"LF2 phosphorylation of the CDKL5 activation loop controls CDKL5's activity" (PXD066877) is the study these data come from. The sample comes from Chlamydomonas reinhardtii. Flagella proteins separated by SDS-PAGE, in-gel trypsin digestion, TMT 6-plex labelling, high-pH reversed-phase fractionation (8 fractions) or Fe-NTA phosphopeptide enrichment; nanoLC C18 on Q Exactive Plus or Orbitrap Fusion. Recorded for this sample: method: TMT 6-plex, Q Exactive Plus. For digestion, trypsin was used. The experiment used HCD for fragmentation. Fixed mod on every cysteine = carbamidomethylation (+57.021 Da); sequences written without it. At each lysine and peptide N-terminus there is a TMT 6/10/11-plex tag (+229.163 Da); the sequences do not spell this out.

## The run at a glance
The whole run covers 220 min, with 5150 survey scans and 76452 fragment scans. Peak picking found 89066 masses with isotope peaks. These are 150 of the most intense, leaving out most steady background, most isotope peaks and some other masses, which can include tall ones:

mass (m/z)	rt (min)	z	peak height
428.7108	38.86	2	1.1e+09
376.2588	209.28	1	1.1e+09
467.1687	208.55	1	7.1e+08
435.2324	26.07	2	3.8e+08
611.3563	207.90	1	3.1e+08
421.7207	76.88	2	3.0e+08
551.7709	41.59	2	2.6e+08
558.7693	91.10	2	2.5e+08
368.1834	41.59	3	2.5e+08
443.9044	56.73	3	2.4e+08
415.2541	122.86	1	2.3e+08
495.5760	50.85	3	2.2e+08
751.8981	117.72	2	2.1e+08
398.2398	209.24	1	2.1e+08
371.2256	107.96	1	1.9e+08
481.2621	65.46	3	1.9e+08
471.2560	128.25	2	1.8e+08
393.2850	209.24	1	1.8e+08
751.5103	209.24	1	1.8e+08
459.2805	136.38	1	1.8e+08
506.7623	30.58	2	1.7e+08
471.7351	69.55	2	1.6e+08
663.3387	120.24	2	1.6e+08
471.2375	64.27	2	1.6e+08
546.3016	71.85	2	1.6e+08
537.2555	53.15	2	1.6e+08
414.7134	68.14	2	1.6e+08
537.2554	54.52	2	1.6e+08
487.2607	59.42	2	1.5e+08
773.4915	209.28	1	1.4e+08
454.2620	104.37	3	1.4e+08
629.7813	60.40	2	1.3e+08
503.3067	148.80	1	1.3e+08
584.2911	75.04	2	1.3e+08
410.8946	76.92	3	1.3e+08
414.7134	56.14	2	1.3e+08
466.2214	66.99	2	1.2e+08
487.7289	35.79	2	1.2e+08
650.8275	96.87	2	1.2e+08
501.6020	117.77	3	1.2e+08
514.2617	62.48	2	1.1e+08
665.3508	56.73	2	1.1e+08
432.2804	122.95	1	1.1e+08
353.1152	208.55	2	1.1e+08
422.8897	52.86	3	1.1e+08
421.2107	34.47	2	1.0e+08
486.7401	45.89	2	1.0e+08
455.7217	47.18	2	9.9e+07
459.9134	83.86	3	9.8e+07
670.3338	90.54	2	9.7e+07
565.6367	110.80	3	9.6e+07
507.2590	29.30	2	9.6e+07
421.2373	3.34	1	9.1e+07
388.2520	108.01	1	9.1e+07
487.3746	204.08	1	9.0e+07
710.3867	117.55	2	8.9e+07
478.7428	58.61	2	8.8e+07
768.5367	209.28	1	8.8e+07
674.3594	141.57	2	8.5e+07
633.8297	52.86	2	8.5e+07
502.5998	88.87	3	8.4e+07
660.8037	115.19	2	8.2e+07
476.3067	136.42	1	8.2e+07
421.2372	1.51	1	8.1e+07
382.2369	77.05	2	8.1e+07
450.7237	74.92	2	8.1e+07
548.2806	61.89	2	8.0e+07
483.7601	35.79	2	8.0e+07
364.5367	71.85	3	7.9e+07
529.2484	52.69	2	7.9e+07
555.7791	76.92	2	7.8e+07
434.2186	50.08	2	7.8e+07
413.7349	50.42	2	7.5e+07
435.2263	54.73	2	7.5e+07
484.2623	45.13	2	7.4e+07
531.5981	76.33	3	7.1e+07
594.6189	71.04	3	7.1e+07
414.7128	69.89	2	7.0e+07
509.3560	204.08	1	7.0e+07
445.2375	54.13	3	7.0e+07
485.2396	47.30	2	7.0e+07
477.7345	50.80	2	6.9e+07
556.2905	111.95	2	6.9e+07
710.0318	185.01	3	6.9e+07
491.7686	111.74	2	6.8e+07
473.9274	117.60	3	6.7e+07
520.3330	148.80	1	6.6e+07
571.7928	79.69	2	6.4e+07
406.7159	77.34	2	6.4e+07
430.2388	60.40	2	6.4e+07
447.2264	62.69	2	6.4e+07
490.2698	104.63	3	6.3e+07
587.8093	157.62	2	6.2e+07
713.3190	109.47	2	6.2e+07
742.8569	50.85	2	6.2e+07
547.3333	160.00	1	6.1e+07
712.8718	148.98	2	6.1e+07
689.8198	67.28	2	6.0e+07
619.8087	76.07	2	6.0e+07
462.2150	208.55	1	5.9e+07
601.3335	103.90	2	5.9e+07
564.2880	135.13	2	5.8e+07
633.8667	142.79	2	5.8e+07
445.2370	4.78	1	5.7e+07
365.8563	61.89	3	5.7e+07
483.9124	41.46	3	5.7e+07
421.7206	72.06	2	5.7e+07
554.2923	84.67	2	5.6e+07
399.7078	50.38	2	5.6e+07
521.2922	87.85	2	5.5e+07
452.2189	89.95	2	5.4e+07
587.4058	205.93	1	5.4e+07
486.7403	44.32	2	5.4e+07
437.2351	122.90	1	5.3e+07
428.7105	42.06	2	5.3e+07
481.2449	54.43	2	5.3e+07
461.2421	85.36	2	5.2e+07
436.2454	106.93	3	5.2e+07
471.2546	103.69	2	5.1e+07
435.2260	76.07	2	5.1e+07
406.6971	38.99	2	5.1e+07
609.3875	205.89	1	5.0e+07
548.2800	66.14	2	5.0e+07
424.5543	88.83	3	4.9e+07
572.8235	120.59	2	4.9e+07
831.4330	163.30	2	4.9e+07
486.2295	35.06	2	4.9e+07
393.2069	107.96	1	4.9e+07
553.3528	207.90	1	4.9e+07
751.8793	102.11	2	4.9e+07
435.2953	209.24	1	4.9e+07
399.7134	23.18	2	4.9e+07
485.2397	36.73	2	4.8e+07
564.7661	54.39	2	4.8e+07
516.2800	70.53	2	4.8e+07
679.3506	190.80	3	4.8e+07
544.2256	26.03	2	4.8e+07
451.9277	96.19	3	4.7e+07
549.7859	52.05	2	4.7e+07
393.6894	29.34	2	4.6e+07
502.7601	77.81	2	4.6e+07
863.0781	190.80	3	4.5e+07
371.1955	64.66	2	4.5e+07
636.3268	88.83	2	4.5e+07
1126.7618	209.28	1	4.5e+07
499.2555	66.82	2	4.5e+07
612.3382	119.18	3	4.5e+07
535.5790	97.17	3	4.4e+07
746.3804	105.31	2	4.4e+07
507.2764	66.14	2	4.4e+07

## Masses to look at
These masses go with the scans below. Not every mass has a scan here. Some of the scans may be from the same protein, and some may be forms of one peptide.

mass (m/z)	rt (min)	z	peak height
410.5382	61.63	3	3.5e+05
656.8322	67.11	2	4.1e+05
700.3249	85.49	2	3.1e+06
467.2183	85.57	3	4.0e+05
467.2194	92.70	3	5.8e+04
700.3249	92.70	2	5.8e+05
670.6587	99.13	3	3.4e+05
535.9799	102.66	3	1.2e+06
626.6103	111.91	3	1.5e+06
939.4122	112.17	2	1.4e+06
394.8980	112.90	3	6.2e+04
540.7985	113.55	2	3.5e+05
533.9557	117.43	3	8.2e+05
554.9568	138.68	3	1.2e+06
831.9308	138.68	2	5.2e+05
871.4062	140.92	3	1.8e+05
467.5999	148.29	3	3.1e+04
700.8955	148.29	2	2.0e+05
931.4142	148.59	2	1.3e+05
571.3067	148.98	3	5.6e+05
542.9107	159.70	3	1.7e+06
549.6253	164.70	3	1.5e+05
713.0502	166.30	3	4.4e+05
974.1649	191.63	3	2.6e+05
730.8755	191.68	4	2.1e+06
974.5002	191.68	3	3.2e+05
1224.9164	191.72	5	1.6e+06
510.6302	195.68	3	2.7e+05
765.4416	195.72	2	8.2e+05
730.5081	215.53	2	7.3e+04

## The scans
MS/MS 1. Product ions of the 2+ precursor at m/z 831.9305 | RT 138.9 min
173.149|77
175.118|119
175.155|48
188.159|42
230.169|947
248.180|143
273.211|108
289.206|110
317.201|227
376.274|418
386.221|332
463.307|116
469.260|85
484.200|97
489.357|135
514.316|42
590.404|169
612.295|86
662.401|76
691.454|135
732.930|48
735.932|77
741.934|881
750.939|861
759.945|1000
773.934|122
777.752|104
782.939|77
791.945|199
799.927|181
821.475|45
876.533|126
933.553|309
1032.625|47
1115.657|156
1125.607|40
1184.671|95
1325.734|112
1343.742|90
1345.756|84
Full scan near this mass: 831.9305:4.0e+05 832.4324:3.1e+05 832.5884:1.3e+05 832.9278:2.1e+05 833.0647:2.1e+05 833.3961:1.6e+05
First choice: SS[Phospho]M[Oxidation]VGGGATTLK [probable]
Protein: Uncharacterized protein (CHLRE_09g390949v5, A8J199)
Labelled peaks:
- y1 +K, 376.274
- y2 +L, 489.357
- y3 +T, 590.404
- y4 +T, 691.454
- y7 +GGA, 876.533
- y8 +G, 933.553
- y9 +V, 1032.625
- b1 +S, 317.201
- b2 +S[Phospho], 484.200
- y10-CH4SO, 1115.657
- b2-H3PO4, 386.221
- a1, 289.206
- precursor-H3PO4^2+, 782.939
- precursor-CH4SO^2+, 799.927
- whole tag, 230.169

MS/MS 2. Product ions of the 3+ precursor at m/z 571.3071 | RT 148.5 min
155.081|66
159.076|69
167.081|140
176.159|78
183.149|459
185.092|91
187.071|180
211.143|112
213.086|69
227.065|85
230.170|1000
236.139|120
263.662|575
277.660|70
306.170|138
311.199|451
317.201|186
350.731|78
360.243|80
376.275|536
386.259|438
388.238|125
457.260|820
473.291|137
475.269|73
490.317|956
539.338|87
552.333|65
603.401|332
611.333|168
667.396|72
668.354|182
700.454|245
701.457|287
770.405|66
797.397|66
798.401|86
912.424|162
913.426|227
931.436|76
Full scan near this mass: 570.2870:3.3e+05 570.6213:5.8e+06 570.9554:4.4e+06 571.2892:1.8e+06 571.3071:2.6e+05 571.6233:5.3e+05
First choice: QAPGLM[Oxidation]HAAVRCR [possible]; alternatively FDQPLYNDNK [unlikely]
The fragments do not clearly separate these candidates.
Protein: SBP-type domain-containing protein (CHLRE_04g212700v5, A0A2K3DTY3), if the peptide is right
Labelled peaks (first sequence):
- b10^2+, 611.333
- whole tag, 230.170

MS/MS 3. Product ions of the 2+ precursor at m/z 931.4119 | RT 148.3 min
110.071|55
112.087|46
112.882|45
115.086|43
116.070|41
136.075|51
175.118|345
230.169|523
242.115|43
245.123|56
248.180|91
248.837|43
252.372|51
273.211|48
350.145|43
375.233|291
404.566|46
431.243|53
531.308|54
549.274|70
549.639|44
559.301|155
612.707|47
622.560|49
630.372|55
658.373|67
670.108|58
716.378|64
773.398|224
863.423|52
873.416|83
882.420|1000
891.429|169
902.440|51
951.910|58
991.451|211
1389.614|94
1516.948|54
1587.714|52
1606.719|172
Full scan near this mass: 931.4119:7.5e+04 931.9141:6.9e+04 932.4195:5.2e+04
First choice: SNQVDEAS[Phospho]MTDLSR [likely]; alternatively SNQVDEASMT[Phospho]DLSR [unlikely]
The peaks do not settle the modification site.
Protein: non-specific serine/threonine protein kinase (CHLRE_05g232750v5, Q6UPR2)
Labelled peaks (first sequence):
- y1 +R, 175.118
- y3 +LS, 375.233
- b2 +SN, 431.243
- b3 +Q, 559.301
- b4 +V, 658.373
- b5 +D, 773.398
- b6 +E, 902.440
- y2-NH3, 245.123
- y9-H3PO4, 991.451
- b11-H3PO4, 1389.614
- a3, 531.308
- a4, 630.372
- precursor-H3PO4^2+, 882.420
- immonium R-NH3, 112.087
- whole tag, 230.169

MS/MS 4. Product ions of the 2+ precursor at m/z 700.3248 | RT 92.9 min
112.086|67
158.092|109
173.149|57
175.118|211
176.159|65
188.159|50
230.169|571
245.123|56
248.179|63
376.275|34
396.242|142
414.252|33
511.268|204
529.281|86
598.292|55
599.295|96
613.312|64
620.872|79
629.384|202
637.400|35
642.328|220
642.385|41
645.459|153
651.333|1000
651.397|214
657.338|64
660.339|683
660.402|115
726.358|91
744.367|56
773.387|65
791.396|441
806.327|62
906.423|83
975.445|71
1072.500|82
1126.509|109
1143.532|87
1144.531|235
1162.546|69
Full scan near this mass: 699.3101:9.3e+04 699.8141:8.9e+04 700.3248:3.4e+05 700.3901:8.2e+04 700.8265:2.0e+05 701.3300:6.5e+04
First choice: PS[Phospho]DGASVAGSSR [likely]
Protein: EF-hand domain-containing protein (CHLRE_14g618750v5, A0A2K3CXT1), if the peptide is right
Labelled peaks:
- y1 +R, 175.118
- y9, 791.396
- y10 +D, 906.423
- y1-NH3, 158.092
- y2-NH3, 245.123
- y9-H2O, 773.387
- y11-H3PO4, 975.445
- b2-H3PO4, 396.242
- b3-H3PO4, 511.268
- b6-H3PO4, 726.358
- b6-H2O, 806.327
- precursor-H3PO4^2+, 651.333
- immonium R-NH3, 112.086
- whole tag, 230.169

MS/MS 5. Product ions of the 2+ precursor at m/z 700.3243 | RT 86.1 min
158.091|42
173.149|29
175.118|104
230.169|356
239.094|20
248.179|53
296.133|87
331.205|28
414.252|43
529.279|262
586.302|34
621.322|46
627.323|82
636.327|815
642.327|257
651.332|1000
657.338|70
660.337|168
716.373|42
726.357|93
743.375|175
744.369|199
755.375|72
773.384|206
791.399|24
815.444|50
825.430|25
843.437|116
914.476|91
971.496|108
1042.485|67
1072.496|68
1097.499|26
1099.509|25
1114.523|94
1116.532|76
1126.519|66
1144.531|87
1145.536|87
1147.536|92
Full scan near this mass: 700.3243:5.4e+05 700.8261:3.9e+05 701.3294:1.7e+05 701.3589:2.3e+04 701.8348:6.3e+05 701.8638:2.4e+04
First choice: PSDGASVAGSS[Phospho]R [possible]; alternatively PSDGASVAGS[Phospho]SR [possible]
The peaks do not settle the modification site.
Protein: EF-hand domain-containing protein (CHLRE_14g618750v5, A0A2K3CXT1)
Labelled peaks (first sequence):
- y1 +R, 175.118
- b2 +PS, 414.252
- b3 +D, 529.279
- b4 +G, 586.302
- b5 +A, 657.338
- b6 +S, 744.369
- b7 +V, 843.437
- b8 +A, 914.476
- b9 +G, 971.496
- y1-NH3, 158.091
- y8-H3PO4, 716.373
- y9-H3PO4, 773.384
- b6-H2O, 726.357
- b7-H2O, 825.430
- a7, 815.444
- precursor-H3PO4^2+, 651.332
- whole tag, 230.169

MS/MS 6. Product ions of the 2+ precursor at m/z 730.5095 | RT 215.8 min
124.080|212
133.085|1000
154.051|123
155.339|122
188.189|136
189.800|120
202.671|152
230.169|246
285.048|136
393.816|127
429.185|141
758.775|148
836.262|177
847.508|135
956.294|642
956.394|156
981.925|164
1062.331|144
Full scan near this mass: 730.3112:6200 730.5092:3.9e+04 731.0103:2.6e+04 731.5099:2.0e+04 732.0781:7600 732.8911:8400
First choice: unassigned

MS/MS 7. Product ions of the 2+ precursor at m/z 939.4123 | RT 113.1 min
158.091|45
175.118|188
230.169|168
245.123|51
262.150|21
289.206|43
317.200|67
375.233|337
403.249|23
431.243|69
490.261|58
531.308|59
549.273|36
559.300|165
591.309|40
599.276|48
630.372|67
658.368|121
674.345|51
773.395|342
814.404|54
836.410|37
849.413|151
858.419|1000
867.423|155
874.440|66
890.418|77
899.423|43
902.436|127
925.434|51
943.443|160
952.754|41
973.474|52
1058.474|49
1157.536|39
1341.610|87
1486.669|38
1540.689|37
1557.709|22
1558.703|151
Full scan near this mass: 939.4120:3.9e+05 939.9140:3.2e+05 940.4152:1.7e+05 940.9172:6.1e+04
First choice: SNQVDEAS[Phospho]M[Oxidation]TDLSR [probable]
Protein: non-specific serine/threonine protein kinase (CHLRE_05g232750v5, Q6UPR2)
Labelled peaks:
- y1 +R, 175.118
- y2 +S, 262.150
- y3 +L, 375.233
- y4 +D, 490.261
- y5 +T, 591.309
- b1 +S, 317.200
- b2 +N, 431.243
- b3 +Q, 559.300
- b4 +V, 658.368
- b5 +D, 773.395
- b6 +E, 902.436
- b7 +A, 973.474
- y1-NH3, 158.091
- y2-NH3, 245.123
- y6-CH4SO, 674.345
- a1, 289.206
- a2, 403.249
- a3, 531.308
- a4, 630.372
- a6, 874.440
- precursor-H3PO4^2+, 890.418
- whole tag, 230.169

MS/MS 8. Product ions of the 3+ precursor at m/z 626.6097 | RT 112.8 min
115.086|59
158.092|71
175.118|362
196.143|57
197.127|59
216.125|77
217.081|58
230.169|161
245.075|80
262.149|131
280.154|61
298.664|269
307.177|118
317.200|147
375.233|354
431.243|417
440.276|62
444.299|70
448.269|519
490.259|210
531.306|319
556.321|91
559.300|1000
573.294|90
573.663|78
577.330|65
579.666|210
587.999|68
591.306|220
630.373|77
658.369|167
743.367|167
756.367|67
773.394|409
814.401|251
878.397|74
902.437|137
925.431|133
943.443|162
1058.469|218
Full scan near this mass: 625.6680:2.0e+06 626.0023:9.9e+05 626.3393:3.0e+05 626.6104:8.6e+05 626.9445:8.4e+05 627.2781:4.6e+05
The same neutral mass as scan 7, in a different charge state and at about the same time. Recurring here: scan 7's b4, b5, b6, y1, y2, y3, y4 and y5.
First choice: SNQVDEAS[Phospho]M[Oxidation]TDLSR [probable]; alternatively SNQVDEASM[Oxidation]T[Phospho]DLSR [unlikely]
The peaks do not settle the modification site.
Protein: non-specific serine/threonine protein kinase (CHLRE_05g232750v5, Q6UPR2)
Labelled peaks (first sequence):
- y1 +R, 175.118
- y2 +S, 262.149
- y3 +L, 375.233
- y4 +D, 490.259
- y5 +T, 591.306
- b1 +S, 317.200
- b2 +N, 431.243
- b3 +Q, 559.300
- b4 +V, 658.369
- b5 +D, 773.394
- b6 +E, 902.437
- y1-NH3, 158.092
- y5-H2O, 573.294
- y8-H3PO4, 878.397
- b5-NH3, 756.367
- a3, 531.306
- a4, 630.373
- TD internal, 217.081
- DE internal, 245.075
- whole tag, 230.169

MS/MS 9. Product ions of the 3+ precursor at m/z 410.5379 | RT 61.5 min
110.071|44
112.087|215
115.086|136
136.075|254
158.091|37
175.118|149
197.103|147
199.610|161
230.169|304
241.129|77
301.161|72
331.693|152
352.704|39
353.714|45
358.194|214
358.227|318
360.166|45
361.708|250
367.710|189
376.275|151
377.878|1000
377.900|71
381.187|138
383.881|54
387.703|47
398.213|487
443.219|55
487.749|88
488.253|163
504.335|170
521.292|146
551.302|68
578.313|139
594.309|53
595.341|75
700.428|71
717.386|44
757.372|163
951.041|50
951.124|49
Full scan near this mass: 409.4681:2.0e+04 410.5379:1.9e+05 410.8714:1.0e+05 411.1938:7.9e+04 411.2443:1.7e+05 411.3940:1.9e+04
First choice: no confident match

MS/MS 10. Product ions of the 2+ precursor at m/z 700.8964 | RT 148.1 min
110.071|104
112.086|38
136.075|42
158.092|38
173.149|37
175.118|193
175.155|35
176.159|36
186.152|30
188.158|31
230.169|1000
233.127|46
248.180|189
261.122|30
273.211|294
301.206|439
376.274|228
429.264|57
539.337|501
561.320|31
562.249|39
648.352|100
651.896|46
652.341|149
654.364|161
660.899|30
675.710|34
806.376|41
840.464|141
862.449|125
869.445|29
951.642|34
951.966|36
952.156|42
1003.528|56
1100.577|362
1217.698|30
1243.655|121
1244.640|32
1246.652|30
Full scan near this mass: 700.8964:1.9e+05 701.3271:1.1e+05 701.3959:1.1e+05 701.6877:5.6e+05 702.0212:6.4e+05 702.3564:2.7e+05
First choice: APYSVDYK [confident]
Protein: Uncharacterized protein (CHLRE_09g390949v5, A8J199)
Labelled peaks:
- y1 +K, 376.274
- y2 +Y, 539.337
- y3 +D, 654.364
- y5 +SV, 840.464
- y6 +Y, 1003.528
- y7 +P, 1100.577
- b1 +A, 301.206
- b3 +PY, 561.320
- b4 +S, 648.352
- b6 +VD, 862.449
- a1, 273.211
- PY-CO internal, 233.127
- PY internal, 261.122
- PYSVD internal, 562.249
- immonium Y, 136.075
- whole tag, 230.169

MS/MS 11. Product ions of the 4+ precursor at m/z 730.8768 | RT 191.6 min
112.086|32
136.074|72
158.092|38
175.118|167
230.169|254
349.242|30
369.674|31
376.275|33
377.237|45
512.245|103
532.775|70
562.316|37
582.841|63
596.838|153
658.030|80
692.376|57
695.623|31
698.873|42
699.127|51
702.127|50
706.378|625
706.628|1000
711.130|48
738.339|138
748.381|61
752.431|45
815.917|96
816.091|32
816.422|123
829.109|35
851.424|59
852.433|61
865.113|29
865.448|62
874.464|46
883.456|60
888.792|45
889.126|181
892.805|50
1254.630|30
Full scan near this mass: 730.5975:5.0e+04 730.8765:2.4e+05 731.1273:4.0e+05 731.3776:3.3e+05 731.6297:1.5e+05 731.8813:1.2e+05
First choice: FGQGESKPITWS[Phospho]GRLPESSYR [probable]; alternatively FGQGESKPIT[Phospho]WSGRLPESSYR [unlikely]
The peaks do not settle the modification site.
Protein: Uncharacterized protein (CHLRE_09g390949v5, A8J199)
Labelled peaks (first sequence):
- y1 +R, 175.118
- y4 +SSY, 512.245
- y6 +PE, 738.339
- y6^2+, 369.674
- y7 +L, 851.424
- y9^2+ +GR, 532.775
- b1 +F, 377.237
- b3 +GQ, 562.316
- b5 +GE, 748.381
- b7^2+ +SK, 596.838
- b10^2+ +PIT, 752.431
- y1-NH3, 158.092
- y14-H3PO4^2+, 815.917
- a1, 349.242
- precursor-H3PO4^4+, 706.378
- immonium R-NH3, 112.086
- immonium Y, 136.074
- whole tag, 230.169
- precursor-H3PO4^4+ isotope, 706.628
- y14-H3PO4^2+ isotope, 816.422
- y7 isotope, 852.433

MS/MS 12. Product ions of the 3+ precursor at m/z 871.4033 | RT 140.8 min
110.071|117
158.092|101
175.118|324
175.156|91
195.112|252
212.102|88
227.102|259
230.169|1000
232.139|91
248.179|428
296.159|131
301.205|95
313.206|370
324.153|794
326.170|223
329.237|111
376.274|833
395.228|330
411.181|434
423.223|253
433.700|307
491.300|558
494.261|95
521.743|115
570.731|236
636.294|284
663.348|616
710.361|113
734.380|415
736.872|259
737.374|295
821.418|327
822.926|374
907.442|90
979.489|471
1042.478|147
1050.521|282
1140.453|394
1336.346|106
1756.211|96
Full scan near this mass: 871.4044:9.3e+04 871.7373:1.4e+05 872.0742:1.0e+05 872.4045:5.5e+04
First choice: T[Phospho]PQGDM[Oxidation]NAPPEVAGTSAGDDK [confident]
Protein: non-specific serine/threonine protein kinase (CHLRE_05g232750v5, Q6UPR2)
Labelled peaks:
- y1 +K, 376.274
- y2 +D, 491.300
- y4 +GD, 663.348
- y5 +A, 734.380
- y6 +S, 821.418
- y8 +GT, 979.489
- y9 +A, 1050.521
- y13^2+, 736.872
- b1 +T[Phospho], 411.181
- b3 +PQ, 636.294
- b8, 1140.453
- b5-H3PO4, 710.361
- b8-H3PO4, 1042.478
- PP internal, 195.112
- PE internal, 227.102
- PPE internal, 324.153
- PEV internal, 326.170
- PPEV internal, 423.223
- PPEVA internal, 494.261
- whole tag, 230.169
- y13^2+ isotope, 737.374

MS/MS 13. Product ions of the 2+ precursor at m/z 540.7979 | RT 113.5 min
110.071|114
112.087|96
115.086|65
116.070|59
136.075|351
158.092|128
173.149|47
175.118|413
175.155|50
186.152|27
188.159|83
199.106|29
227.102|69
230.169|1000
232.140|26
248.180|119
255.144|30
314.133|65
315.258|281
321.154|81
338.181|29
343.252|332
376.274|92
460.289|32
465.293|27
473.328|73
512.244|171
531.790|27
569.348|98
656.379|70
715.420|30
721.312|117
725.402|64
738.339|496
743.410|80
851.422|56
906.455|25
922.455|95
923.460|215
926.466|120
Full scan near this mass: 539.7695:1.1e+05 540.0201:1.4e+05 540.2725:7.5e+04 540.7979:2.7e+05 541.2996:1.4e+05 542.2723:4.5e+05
Relative to scan 11, this peptide measures about 1839.90 Da lighter. Recurring here: that scan's y1, y4 and y6.
First choice: LPESSYR [confident]
Protein: Uncharacterized protein (CHLRE_09g390949v5, A8J199)
Labelled peaks:
- y1 +R, 175.118
- y2 +Y, 338.181
- y4 +SS, 512.244
- y6 +PE, 738.339
- b1 +L, 343.252
- b3 +PE, 569.348
- b4 +S, 656.379
- b5 +S, 743.410
- y1-NH3, 158.092
- y6-NH3, 721.312
- b5-H2O, 725.402
- a1, 315.258
- a5, 715.420
- precursor-H2O^2+, 531.790
- PE-CO internal, 199.106
- PE internal, 227.102
- PES internal, 314.133
- immonium R-NH3, 112.087
- immonium Y, 136.075
- whole tag, 230.169

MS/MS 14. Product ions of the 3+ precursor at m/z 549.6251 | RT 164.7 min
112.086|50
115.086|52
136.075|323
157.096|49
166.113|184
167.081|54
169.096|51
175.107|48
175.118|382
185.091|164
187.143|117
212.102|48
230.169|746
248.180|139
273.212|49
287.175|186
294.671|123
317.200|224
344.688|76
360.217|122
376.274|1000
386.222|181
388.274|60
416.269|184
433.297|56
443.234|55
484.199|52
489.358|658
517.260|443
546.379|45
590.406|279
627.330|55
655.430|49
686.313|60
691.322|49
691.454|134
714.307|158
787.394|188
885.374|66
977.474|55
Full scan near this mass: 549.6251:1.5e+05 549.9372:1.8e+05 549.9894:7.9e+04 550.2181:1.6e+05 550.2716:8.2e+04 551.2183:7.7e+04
Relative to scan 1, the neutral mass is about 15.99 Da lighter. The peaks in common include that scan's b1, b2, y1, y2, y3 and y4.
First choice: SS[Phospho]MVGGGATTLK [confident]
Protein: Uncharacterized protein (CHLRE_09g390949v5, A8J199)
Labelled peaks:
- y1 +K, 376.274
- y2 +L, 489.358
- y3 +T, 590.406
- y4 +T, 691.454
- b1 +S, 317.200
- b2 +S[Phospho], 484.199
- b4 +MV, 714.307
- b7 +GGG, 885.374
- b2-H3PO4, 386.222
- b3-H3PO4, 517.260
- b7-H3PO4, 787.394
- a4, 686.313
- VG internal, 157.096
- whole tag, 230.169

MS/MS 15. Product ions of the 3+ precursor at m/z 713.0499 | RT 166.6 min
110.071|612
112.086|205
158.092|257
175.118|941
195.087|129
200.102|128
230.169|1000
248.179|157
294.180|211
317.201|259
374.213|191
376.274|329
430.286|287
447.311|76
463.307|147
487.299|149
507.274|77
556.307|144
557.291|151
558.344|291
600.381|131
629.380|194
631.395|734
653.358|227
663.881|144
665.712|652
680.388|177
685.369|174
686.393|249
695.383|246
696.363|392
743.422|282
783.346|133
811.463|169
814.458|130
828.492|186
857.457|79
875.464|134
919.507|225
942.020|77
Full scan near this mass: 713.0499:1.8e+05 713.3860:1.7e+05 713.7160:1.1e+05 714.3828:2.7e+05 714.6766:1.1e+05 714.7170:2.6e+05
First choice: SLQANAGT[Phospho]TRDLLIAQR [possible]; alternatively SLQANAGTT[Phospho]RDLLIAQR [possible]
The peaks do not settle the modification site.
Protein: Uncharacterized protein (CHLRE_10g428650v5, A0A2K3D9N8)
Labelled peaks (first sequence):
- y1 +R, 175.118
- y3 +AQ, 374.213
- y4 +I, 487.299
- y5 +L, 600.381
- y7 +DL, 828.492
- b1 +S, 317.201
- b2 +L, 430.286
- b3 +Q, 558.344
- b4 +A, 629.380
- b5 +N, 743.422
- b6 +A, 814.458
- y1-NH3, 158.092
- y7-NH3, 811.463
- precursor-H3PO4^3+, 680.388
- immonium R-NH3, 112.086
- whole tag, 230.169

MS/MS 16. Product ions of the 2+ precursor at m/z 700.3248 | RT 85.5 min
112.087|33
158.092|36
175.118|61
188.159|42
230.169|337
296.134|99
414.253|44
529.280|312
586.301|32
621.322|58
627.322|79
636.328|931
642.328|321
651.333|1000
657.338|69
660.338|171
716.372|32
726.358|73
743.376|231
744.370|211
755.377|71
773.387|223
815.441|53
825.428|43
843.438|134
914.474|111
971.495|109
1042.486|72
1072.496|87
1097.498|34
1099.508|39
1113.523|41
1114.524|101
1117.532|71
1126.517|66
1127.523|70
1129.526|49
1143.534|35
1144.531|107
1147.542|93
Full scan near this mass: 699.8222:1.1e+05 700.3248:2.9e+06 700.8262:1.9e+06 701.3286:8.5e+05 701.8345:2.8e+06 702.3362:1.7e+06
First choice: PSDGASVAGSS[Phospho]R [possible]; alternatively PSDGASVAGS[Phospho]SR [possible]
The peaks do not settle the modification site.
Protein: EF-hand domain-containing protein (CHLRE_14g618750v5, A0A2K3CXT1)
Labelled peaks (first sequence):
- y1 +R, 175.118
- b2 +PS, 414.253
- b3 +D, 529.280
- b4 +G, 586.301
- b5 +A, 657.338
- b6 +S, 744.370
- b7 +V, 843.438
- b8 +A, 914.474
- b9 +G, 971.495
- y1-NH3, 158.092
- y8-H3PO4, 716.372
- y9-H3PO4, 773.387
- b6-H2O, 726.358
- b7-H2O, 825.428
- a7, 815.441
- precursor-H3PO4^2+, 651.333
- immonium R-NH3, 112.087
- whole tag, 230.169

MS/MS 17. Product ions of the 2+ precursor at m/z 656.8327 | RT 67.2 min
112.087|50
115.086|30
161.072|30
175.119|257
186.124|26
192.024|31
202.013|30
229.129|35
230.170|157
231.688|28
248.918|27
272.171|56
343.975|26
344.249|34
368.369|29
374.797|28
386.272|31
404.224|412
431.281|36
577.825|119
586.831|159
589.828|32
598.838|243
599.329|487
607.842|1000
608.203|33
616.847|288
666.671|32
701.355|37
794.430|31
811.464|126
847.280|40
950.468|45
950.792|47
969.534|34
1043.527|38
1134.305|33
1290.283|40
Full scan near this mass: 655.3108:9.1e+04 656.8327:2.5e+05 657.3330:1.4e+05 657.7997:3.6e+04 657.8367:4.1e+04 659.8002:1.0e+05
First choice: no reliable match

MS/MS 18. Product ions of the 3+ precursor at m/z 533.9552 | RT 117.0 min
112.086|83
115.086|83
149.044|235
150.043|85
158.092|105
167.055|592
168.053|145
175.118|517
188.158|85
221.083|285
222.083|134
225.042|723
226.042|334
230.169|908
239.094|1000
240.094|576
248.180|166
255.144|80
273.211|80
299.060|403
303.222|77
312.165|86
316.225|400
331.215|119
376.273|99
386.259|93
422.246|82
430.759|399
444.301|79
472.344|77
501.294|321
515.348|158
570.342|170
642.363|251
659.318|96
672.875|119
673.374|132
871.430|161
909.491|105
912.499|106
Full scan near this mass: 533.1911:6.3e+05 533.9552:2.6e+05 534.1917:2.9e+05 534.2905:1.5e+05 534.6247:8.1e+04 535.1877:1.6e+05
First choice: TLT[Phospho]DNDVKR [likely]
Protein: Calcium-dependent protein kinase (CHLRE_13g571700v5, A8HSJ3), if the peptide is right
Labelled peaks:
- y1 +R, 175.118
- y3^2+ +VK, 316.225
- y5^2+ +ND, 430.759
- b1 +T, 331.215
- b2 +L, 444.301
- y1-NH3, 158.092
- y2-NH3, 515.348
- y5-NH3^2+, 422.246
- b4-H3PO4, 642.363
- b6-H3PO4, 871.430
- a1, 303.222
- precursor-H3PO4^3+, 501.294
- immonium R-NH3, 112.086
- whole tag, 230.169

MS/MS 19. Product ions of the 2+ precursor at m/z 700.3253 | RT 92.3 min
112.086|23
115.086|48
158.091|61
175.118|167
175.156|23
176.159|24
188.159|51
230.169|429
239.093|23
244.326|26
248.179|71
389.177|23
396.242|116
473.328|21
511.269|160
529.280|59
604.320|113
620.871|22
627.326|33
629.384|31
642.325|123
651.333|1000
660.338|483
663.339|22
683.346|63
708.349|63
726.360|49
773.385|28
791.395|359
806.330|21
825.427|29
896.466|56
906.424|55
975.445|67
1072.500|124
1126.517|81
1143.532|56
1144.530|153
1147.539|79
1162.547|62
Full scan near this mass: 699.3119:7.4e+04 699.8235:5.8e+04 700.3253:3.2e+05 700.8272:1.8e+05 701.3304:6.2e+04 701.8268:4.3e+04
First choice: PS[Phospho]DGASVAGSSR [confident]
Protein: EF-hand domain-containing protein (CHLRE_14g618750v5, A0A2K3CXT1)
Labelled peaks:
- y1 +R, 175.118
- y7, 663.339
- y9 +GA, 791.395
- y10 +D, 906.424
- y1-NH3, 158.091
- y4-NH3, 389.177
- y9-H2O, 773.385
- y11-H3PO4, 975.445
- b2-H3PO4, 396.242
- b3-H3PO4, 511.269
- b6-H3PO4, 726.360
- b6-H2O, 806.330
- b7-H3PO4, 825.427
- b8-H3PO4, 896.466
- precursor-H3PO4^2+, 651.333
- immonium R-NH3, 112.086
- whole tag, 230.169

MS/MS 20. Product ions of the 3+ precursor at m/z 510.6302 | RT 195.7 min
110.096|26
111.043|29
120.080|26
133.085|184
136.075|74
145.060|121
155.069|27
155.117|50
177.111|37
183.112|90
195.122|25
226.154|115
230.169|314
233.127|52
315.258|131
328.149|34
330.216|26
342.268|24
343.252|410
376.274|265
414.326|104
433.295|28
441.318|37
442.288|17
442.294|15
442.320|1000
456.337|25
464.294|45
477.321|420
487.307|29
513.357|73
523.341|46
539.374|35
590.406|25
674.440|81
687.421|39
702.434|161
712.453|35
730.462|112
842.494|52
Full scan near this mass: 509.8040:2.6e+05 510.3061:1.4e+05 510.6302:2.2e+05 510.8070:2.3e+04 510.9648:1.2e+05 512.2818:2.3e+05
First choice: LVPYAS[Phospho]LTK [confident]
Protein: Uncharacterized protein (CHLRE_09g390949v5, A8J199)
Labelled peaks:
- y1 +K, 376.274
- y2 +T, 477.321
- y3 +L, 590.406
- b1 +L, 343.252
- b2 +V, 442.320
- b3 +P, 539.374
- b4 +Y, 702.434
- y4-H3PO4^2+, 330.216
- y5-H3PO4, 730.462
- b6-H3PO4, 842.494
- a1, 315.258
- a2, 414.326
- a4, 674.440
- immonium Y, 136.075
- whole tag, 230.169

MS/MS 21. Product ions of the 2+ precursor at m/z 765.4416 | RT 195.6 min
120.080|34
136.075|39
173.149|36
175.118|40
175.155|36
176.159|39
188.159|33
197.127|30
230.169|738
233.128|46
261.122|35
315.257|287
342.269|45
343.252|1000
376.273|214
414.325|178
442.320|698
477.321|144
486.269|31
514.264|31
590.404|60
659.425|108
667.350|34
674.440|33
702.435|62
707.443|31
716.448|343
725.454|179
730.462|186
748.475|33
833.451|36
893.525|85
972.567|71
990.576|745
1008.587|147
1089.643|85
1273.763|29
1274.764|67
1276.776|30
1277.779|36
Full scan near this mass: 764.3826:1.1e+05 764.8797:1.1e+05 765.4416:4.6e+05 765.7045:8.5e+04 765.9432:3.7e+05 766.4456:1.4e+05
Same neutral mass as scan 20, at another charge and at about the same time. The peaks in common include scan 20's b1, b2, b4, y1, y2 and y3.
First choice: LVPYAS[Phospho]LTK [confident]
Protein: Uncharacterized protein (CHLRE_09g390949v5, A8J199)
Labelled peaks:
- y1 +K, 376.273
- y2 +T, 477.321
- y3 +L, 590.404
- b1 +L, 343.252
- b2 +V, 442.320
- b4 +PY, 702.435
- y4-H3PO4, 659.425
- y5-H3PO4, 730.462
- y6-H3PO4, 893.525
- y7-H3PO4, 990.576
- y8-H3PO4, 1089.643
- a1, 315.257
- a2, 414.325
- a4, 674.440
- precursor-H3PO4^2+, 716.448
- VP internal, 197.127
- PY-CO internal, 233.128
- PY internal, 261.122
- immonium Y, 136.075
- whole tag, 230.169

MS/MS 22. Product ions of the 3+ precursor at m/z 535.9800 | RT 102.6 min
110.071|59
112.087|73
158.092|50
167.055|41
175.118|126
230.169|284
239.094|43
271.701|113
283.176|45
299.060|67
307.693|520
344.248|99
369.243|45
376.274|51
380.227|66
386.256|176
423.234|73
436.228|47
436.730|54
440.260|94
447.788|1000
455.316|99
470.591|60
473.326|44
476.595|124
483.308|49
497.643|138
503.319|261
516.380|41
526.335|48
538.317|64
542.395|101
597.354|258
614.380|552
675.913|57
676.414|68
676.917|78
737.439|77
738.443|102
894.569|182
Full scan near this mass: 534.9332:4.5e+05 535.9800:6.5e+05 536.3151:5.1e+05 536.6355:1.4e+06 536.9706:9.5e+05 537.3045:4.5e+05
First choice: RLDPKPVS[Phospho]R [likely]
Protein: Uncharacterized protein (CHLRE_09g390949v5, A8J199), if the peptide is right
Labelled peaks:
- y1 +R, 175.118
- b3 +RLD, 614.380
- b3^2+, 307.693
- y1-NH3, 158.092
- y4-H3PO4, 440.260
- y6-H3PO4, 894.569
- y6-H3PO4^2+, 447.788
- b3-NH3, 597.354
- b5-NH3^2+, 526.335
- precursor-H3PO4^3+, 503.319
- PK internal, 455.316
- immonium R-NH3, 112.087
- whole tag, 230.169

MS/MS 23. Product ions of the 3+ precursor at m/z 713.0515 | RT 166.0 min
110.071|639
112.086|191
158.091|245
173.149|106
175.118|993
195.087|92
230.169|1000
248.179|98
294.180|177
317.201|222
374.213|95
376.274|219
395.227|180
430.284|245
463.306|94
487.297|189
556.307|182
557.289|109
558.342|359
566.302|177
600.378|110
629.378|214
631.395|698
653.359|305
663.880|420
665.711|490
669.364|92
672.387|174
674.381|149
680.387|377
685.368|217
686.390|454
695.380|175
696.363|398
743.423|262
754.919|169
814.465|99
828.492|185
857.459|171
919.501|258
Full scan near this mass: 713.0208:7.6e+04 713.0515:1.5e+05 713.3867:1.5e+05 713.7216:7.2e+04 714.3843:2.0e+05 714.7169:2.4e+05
First choice: SLQANAGT[Phospho]TRDLLIAQR [possible]; alternatively SLQANAGTT[Phospho]RDLLIAQR [possible]
The peaks do not settle the modification site.
Protein: Uncharacterized protein (CHLRE_10g428650v5, A0A2K3D9N8)
Labelled peaks (first sequence):
- y1 +R, 175.118
- y3 +AQ, 374.213
- y4 +I, 487.297
- y5 +L, 600.378
- y7 +DL, 828.492
- b1 +S, 317.201
- b2 +L, 430.284
- b3 +Q, 558.342
- b4 +A, 629.378
- b5 +N, 743.423
- b6 +A, 814.465
- y1-NH3, 158.091
- precursor-H3PO4^3+, 680.387
- immonium R-NH3, 112.086
- whole tag, 230.169

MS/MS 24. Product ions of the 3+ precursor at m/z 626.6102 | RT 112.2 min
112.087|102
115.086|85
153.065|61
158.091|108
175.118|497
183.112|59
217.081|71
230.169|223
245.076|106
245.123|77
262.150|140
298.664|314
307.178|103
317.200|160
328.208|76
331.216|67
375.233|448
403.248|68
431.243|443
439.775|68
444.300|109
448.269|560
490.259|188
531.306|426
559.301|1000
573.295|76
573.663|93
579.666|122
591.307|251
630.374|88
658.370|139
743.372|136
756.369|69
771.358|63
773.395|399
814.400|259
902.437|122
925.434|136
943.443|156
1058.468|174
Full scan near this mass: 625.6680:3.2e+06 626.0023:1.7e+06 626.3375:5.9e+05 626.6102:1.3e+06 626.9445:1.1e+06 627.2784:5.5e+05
The same neutral mass as scan 7, at another charge. Recurring here: that scan's b4, b5, b6, y1, y2, y3, y4 and y5.
First choice: SNQVDEAS[Phospho]M[Oxidation]TDLSR [probable]
Protein: non-specific serine/threonine protein kinase (CHLRE_05g232750v5, Q6UPR2)
Labelled peaks:
- y1 +R, 175.118
- y2 +S, 262.150
- y3 +L, 375.233
- y4 +D, 490.259
- y5 +T, 591.307
- b1 +S, 317.200
- b2 +N, 431.243
- b3 +Q, 559.301
- b4 +V, 658.370
- b5 +D, 773.395
- b6 +E, 902.437
- y1-NH3, 158.091
- y2-NH3, 245.123
- y5-H2O, 573.295
- b5-NH3, 756.369
- a2, 403.248
- a3, 531.306
- a4, 630.374
- TD internal, 217.081
- DE internal, 245.076
- immonium R-NH3, 112.087
- whole tag, 230.169

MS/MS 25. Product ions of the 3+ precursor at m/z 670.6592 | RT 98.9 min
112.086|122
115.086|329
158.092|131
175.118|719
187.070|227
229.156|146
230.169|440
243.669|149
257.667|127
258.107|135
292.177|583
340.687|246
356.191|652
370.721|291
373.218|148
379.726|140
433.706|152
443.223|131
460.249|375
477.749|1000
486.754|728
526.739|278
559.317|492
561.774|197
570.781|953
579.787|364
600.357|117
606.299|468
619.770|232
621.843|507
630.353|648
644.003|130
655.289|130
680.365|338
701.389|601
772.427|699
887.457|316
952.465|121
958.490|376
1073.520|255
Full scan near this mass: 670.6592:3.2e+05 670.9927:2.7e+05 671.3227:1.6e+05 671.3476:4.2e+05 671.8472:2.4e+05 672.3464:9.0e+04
First choice: ARGS[Phospho]GGAADADAAAVSPTR [confident]
Protein: Uncharacterized protein (CHLRE_13g587300v5, A0A2K3D0T9)
Labelled peaks:
- y1 +R, 175.118
- y3 +PT, 373.218
- y4 +S, 460.249
- y5 +V, 559.317
- y6 +A, 630.353
- y7 +A, 701.389
- y8 +A, 772.427
- y9 +D, 887.457
- y10 +A, 958.490
- y11 +D, 1073.520
- b2^2+ +AR, 229.156
- b3^2+ +G, 257.667
- b7^2+, 433.706
- b9^2+ +AD, 526.739
- b11^2+ +AD, 619.770
- b12^2+ +A, 655.289
- y1-NH3, 158.092
- y3-NH3, 356.191
- y4-NH3, 443.223
- b4-H3PO4^2+, 292.177
- b9-H3PO4^2+, 477.749
- b11-H3PO4^2+, 570.781
- b12-H3PO4^2+, 606.299
- AD internal, 187.070
- AAD internal, 258.107
- immonium R-NH3, 112.086
- whole tag, 230.169

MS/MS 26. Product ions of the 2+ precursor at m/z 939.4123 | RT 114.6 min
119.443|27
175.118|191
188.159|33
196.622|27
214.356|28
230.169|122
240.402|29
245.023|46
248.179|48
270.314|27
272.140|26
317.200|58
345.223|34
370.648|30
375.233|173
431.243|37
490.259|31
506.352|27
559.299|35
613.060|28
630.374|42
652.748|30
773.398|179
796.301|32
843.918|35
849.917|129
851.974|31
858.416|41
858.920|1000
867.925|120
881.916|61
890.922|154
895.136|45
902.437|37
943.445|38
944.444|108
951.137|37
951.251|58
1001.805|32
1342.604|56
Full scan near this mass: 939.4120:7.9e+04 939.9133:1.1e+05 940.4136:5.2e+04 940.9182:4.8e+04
Same precursor as scan 7. The peaks in common include that scan's b1, b2, b3, b5, b6, y1, y3 and y4.
First choice: SNQVDEAS[Phospho]M[Oxidation]TDLSR [likely]; alternatively SNQVDEASM[Oxidation]T[Phospho]DLSR [unlikely]
The peaks do not settle the modification site.
Protein: non-specific serine/threonine protein kinase (CHLRE_05g232750v5, Q6UPR2)
Labelled peaks (first sequence):
- y1 +R, 175.118
- y3 +LS, 375.233
- y4 +D, 490.259
- b1 +S, 317.200
- b2 +N, 431.243
- b3 +Q, 559.299
- b5 +VD, 773.398
- b6 +E, 902.437
- whole tag, 230.169

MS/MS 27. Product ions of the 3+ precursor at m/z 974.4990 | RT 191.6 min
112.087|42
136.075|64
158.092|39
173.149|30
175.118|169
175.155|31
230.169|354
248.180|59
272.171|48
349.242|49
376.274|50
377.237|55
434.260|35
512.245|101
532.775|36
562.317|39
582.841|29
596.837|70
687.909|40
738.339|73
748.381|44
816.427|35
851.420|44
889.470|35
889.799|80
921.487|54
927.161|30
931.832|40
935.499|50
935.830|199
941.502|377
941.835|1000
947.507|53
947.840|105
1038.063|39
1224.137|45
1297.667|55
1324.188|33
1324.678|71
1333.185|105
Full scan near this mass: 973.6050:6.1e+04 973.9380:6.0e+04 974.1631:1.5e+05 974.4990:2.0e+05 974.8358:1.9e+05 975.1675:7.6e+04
First choice: FGQGESKPITWS[Phospho]GRLPESSYR selected as M+1 [possible]; alternatively FGQGESKPIT[Phospho]WSGRLPESSYR selected as M+1 [unlikely]; alternatively FGQGES[Phospho]KPITWSGRLPESSYR selected as M+1 [unlikely]
The peaks do not settle the modification site.
Protein: Uncharacterized protein (CHLRE_09g390949v5, A8J199)
Labelled peaks (first sequence):
- y1 +R, 175.118
- y4 +SSY, 512.245
- y6 +PE, 738.339
- y7 +L, 851.420
- y9^2+ +GR, 532.775
- b1 +F, 377.237
- b2 +G, 434.260
- b3 +Q, 562.317
- b5 +GE, 748.381
- b7^2+ +SK, 596.837
- y1-NH3, 158.092
- y16-H3PO4^2+, 1038.063
- a1, 349.242
- precursor-H3PO4^3+, 941.502
- immonium R-NH3, 112.087
- immonium Y, 136.075
- whole tag, 230.169
- precursor-H3PO4^3+ isotope, 941.835

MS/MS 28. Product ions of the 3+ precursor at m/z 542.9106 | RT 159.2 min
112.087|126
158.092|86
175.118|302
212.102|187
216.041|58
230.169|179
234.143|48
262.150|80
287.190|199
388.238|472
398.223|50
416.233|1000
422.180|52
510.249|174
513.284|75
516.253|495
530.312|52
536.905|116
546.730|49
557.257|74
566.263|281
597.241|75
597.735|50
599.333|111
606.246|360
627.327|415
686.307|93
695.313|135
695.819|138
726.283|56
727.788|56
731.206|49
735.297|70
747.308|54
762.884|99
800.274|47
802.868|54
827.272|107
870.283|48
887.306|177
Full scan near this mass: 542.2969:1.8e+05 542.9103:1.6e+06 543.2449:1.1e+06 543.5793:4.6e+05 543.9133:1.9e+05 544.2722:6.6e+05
First choice: not identified

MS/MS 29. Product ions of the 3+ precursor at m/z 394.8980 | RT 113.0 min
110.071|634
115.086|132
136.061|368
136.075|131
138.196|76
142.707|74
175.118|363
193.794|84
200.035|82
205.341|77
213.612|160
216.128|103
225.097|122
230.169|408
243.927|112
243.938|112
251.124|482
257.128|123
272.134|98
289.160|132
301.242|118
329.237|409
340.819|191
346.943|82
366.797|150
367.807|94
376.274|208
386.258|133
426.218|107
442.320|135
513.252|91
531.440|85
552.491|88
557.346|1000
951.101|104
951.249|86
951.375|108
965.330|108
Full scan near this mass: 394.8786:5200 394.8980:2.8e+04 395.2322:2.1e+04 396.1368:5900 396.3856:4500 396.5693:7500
First choice: VLDLSHNR [confident]
Protein: EF-hand domain-containing protein (CHLRE_14g618750v5, A0A2K3CXT1)
Labelled peaks:
- y1 +R, 175.118
- y2 +N, 289.160
- y3 +H, 426.218
- y3^2+, 213.612
- y4 +S, 513.252
- y4^2+, 257.128
- b1 +V, 329.237
- b2 +L, 442.320
- b3 +D, 557.346
- y2-NH3, 272.134
- a1, 301.242
- SH internal, 225.097
- immonium H, 110.071
- whole tag, 230.169

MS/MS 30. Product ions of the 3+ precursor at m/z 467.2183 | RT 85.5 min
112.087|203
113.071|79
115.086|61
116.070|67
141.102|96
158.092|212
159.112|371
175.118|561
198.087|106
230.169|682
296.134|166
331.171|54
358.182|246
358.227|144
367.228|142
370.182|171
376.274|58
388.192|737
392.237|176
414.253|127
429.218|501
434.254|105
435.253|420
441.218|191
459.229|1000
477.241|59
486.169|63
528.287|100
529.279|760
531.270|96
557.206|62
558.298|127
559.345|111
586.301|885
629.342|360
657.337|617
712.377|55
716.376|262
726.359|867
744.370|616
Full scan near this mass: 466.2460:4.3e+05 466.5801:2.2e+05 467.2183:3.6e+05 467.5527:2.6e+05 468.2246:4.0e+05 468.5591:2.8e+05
First choice: PSDGASVAGSS[Phospho]R [likely]; alternatively PSDGASVAGS[Phospho]SR [unlikely]
The peaks do not settle the modification site.
Protein: EF-hand domain-containing protein (CHLRE_14g618750v5, A0A2K3CXT1)
Labelled peaks (first sequence):
- y1 +R, 175.118
- y4 +GSS[Phospho], 486.169
- y5 +A, 557.206
- b2 +PS, 414.253
- b3 +D, 529.279
- b4 +G, 586.301
- b5 +A, 657.337
- b6 +S, 744.370
- y1-NH3, 158.092
- y3-H3PO4, 331.171
- y4-H3PO4, 388.192
- y5-H3PO4, 459.229
- y6-H3PO4, 558.298
- b6-H2O, 726.359
- a5, 629.342
- a6, 716.376
- immonium R-NH3, 112.087
- whole tag, 230.169

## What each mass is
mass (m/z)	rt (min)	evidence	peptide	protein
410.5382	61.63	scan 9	unknown	-
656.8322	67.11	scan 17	unknown	-
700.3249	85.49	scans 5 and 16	PSDGASVAGSS[Phospho]R (site uncertain)	EF-hand domain-containing protein (A0A2K3CXT1)
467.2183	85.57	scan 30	PSDGASVAGSS[Phospho]R (site uncertain)	EF-hand domain-containing protein (A0A2K3CXT1)
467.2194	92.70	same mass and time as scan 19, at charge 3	PS[Phospho]DGASVAGSSR	EF-hand domain-containing protein (A0A2K3CXT1)
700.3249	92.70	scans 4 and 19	PS[Phospho]DGASVAGSSR	EF-hand domain-containing protein (A0A2K3CXT1)
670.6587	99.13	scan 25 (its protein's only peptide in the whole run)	ARGS[Phospho]GGAADADAAAVSPTR	Uncharacterized protein (A0A2K3D0T9) (rests on one peptide)
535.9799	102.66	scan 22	RLDPKPVS[Phospho]R (uncertain)	Uncharacterized protein (A8J199), if the peptide is right
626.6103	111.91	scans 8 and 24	SNQVDEAS[Phospho]M[Oxidation]TDLSR	non-specific serine/threonine protein kinase (Q6UPR2)
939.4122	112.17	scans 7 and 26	SNQVDEAS[Phospho]M[Oxidation]TDLSR	non-specific serine/threonine protein kinase (Q6UPR2)
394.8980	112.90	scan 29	VLDLSHNR	EF-hand domain-containing protein (A0A2K3CXT1)
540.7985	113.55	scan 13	LPESSYR	Uncharacterized protein (A8J199)
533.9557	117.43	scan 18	TLT[Phospho]DNDVKR (uncertain)	Calcium-dependent protein kinase (A8HSJ3), if the peptide is right
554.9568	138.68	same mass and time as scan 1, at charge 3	SS[Phospho]M[Oxidation]VGGGATTLK	Uncharacterized protein (A8J199)
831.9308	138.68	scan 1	SS[Phospho]M[Oxidation]VGGGATTLK	Uncharacterized protein (A8J199)
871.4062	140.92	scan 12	T[Phospho]PQGDM[Oxidation]NAPPEVAGTSAGDDK	non-specific serine/threonine protein kinase (Q6UPR2)
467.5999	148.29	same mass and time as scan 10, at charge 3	APYSVDYK	Uncharacterized protein (A8J199)
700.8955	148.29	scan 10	APYSVDYK	Uncharacterized protein (A8J199)
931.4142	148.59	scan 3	SNQVDEAS[Phospho]MTDLSR (site uncertain)	non-specific serine/threonine protein kinase (Q6UPR2)
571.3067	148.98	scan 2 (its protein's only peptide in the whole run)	QAPGLM[Oxidation]HAAVRCR (uncertain)	SBP-type domain-containing protein (A0A2K3DTY3), if the peptide is right (rests on one peptide)
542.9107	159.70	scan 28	unknown	-
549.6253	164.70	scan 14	SS[Phospho]MVGGGATTLK	Uncharacterized protein (A8J199)
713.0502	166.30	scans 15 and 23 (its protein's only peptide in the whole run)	SLQANAGT[Phospho]TRDLLIAQR (site uncertain)	Uncharacterized protein (A0A2K3D9N8) (rests on one peptide)
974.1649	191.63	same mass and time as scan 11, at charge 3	FGQGESKPITWS[Phospho]GRLPESSYR (site uncertain)	Uncharacterized protein (A8J199)
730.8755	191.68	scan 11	FGQGESKPITWS[Phospho]GRLPESSYR (site uncertain)	Uncharacterized protein (A8J199)
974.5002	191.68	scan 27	FGQGESKPITWS[Phospho]GRLPESSYR selected as M+1 (site uncertain)	Uncharacterized protein (A8J199)
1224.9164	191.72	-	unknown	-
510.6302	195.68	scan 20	LVPYAS[Phospho]LTK	Uncharacterized protein (A8J199)
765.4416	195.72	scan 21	LVPYAS[Phospho]LTK	Uncharacterized protein (A8J199)
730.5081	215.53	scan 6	unknown	-

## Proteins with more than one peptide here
- Scans 1, 10, 11, 13, 14, 20, 21 and 27: 5 peptides of Uncharacterized protein (CHLRE_09g390949v5, A8J199). These scans cover residues 66-98, 121-129 and 153-160 of its 171 residues. Scan 22 may belong here too.
- Scans 3, 7, 8, 12, 24 and 26: 2 peptides of non-specific serine/threonine protein kinase (CHLRE_05g232750v5, Q6UPR2). These scans cover residues 300-320 and 482-495 of its 525 residues.
- Scans 5, 16, 19, 29 and 30: 2 peptides of EF-hand domain-containing protein (CHLRE_14g618750v5, A0A2K3CXT1). These scans cover residues 2-13 and 190-197 of its 1138 residues. Scan 4 may belong here too.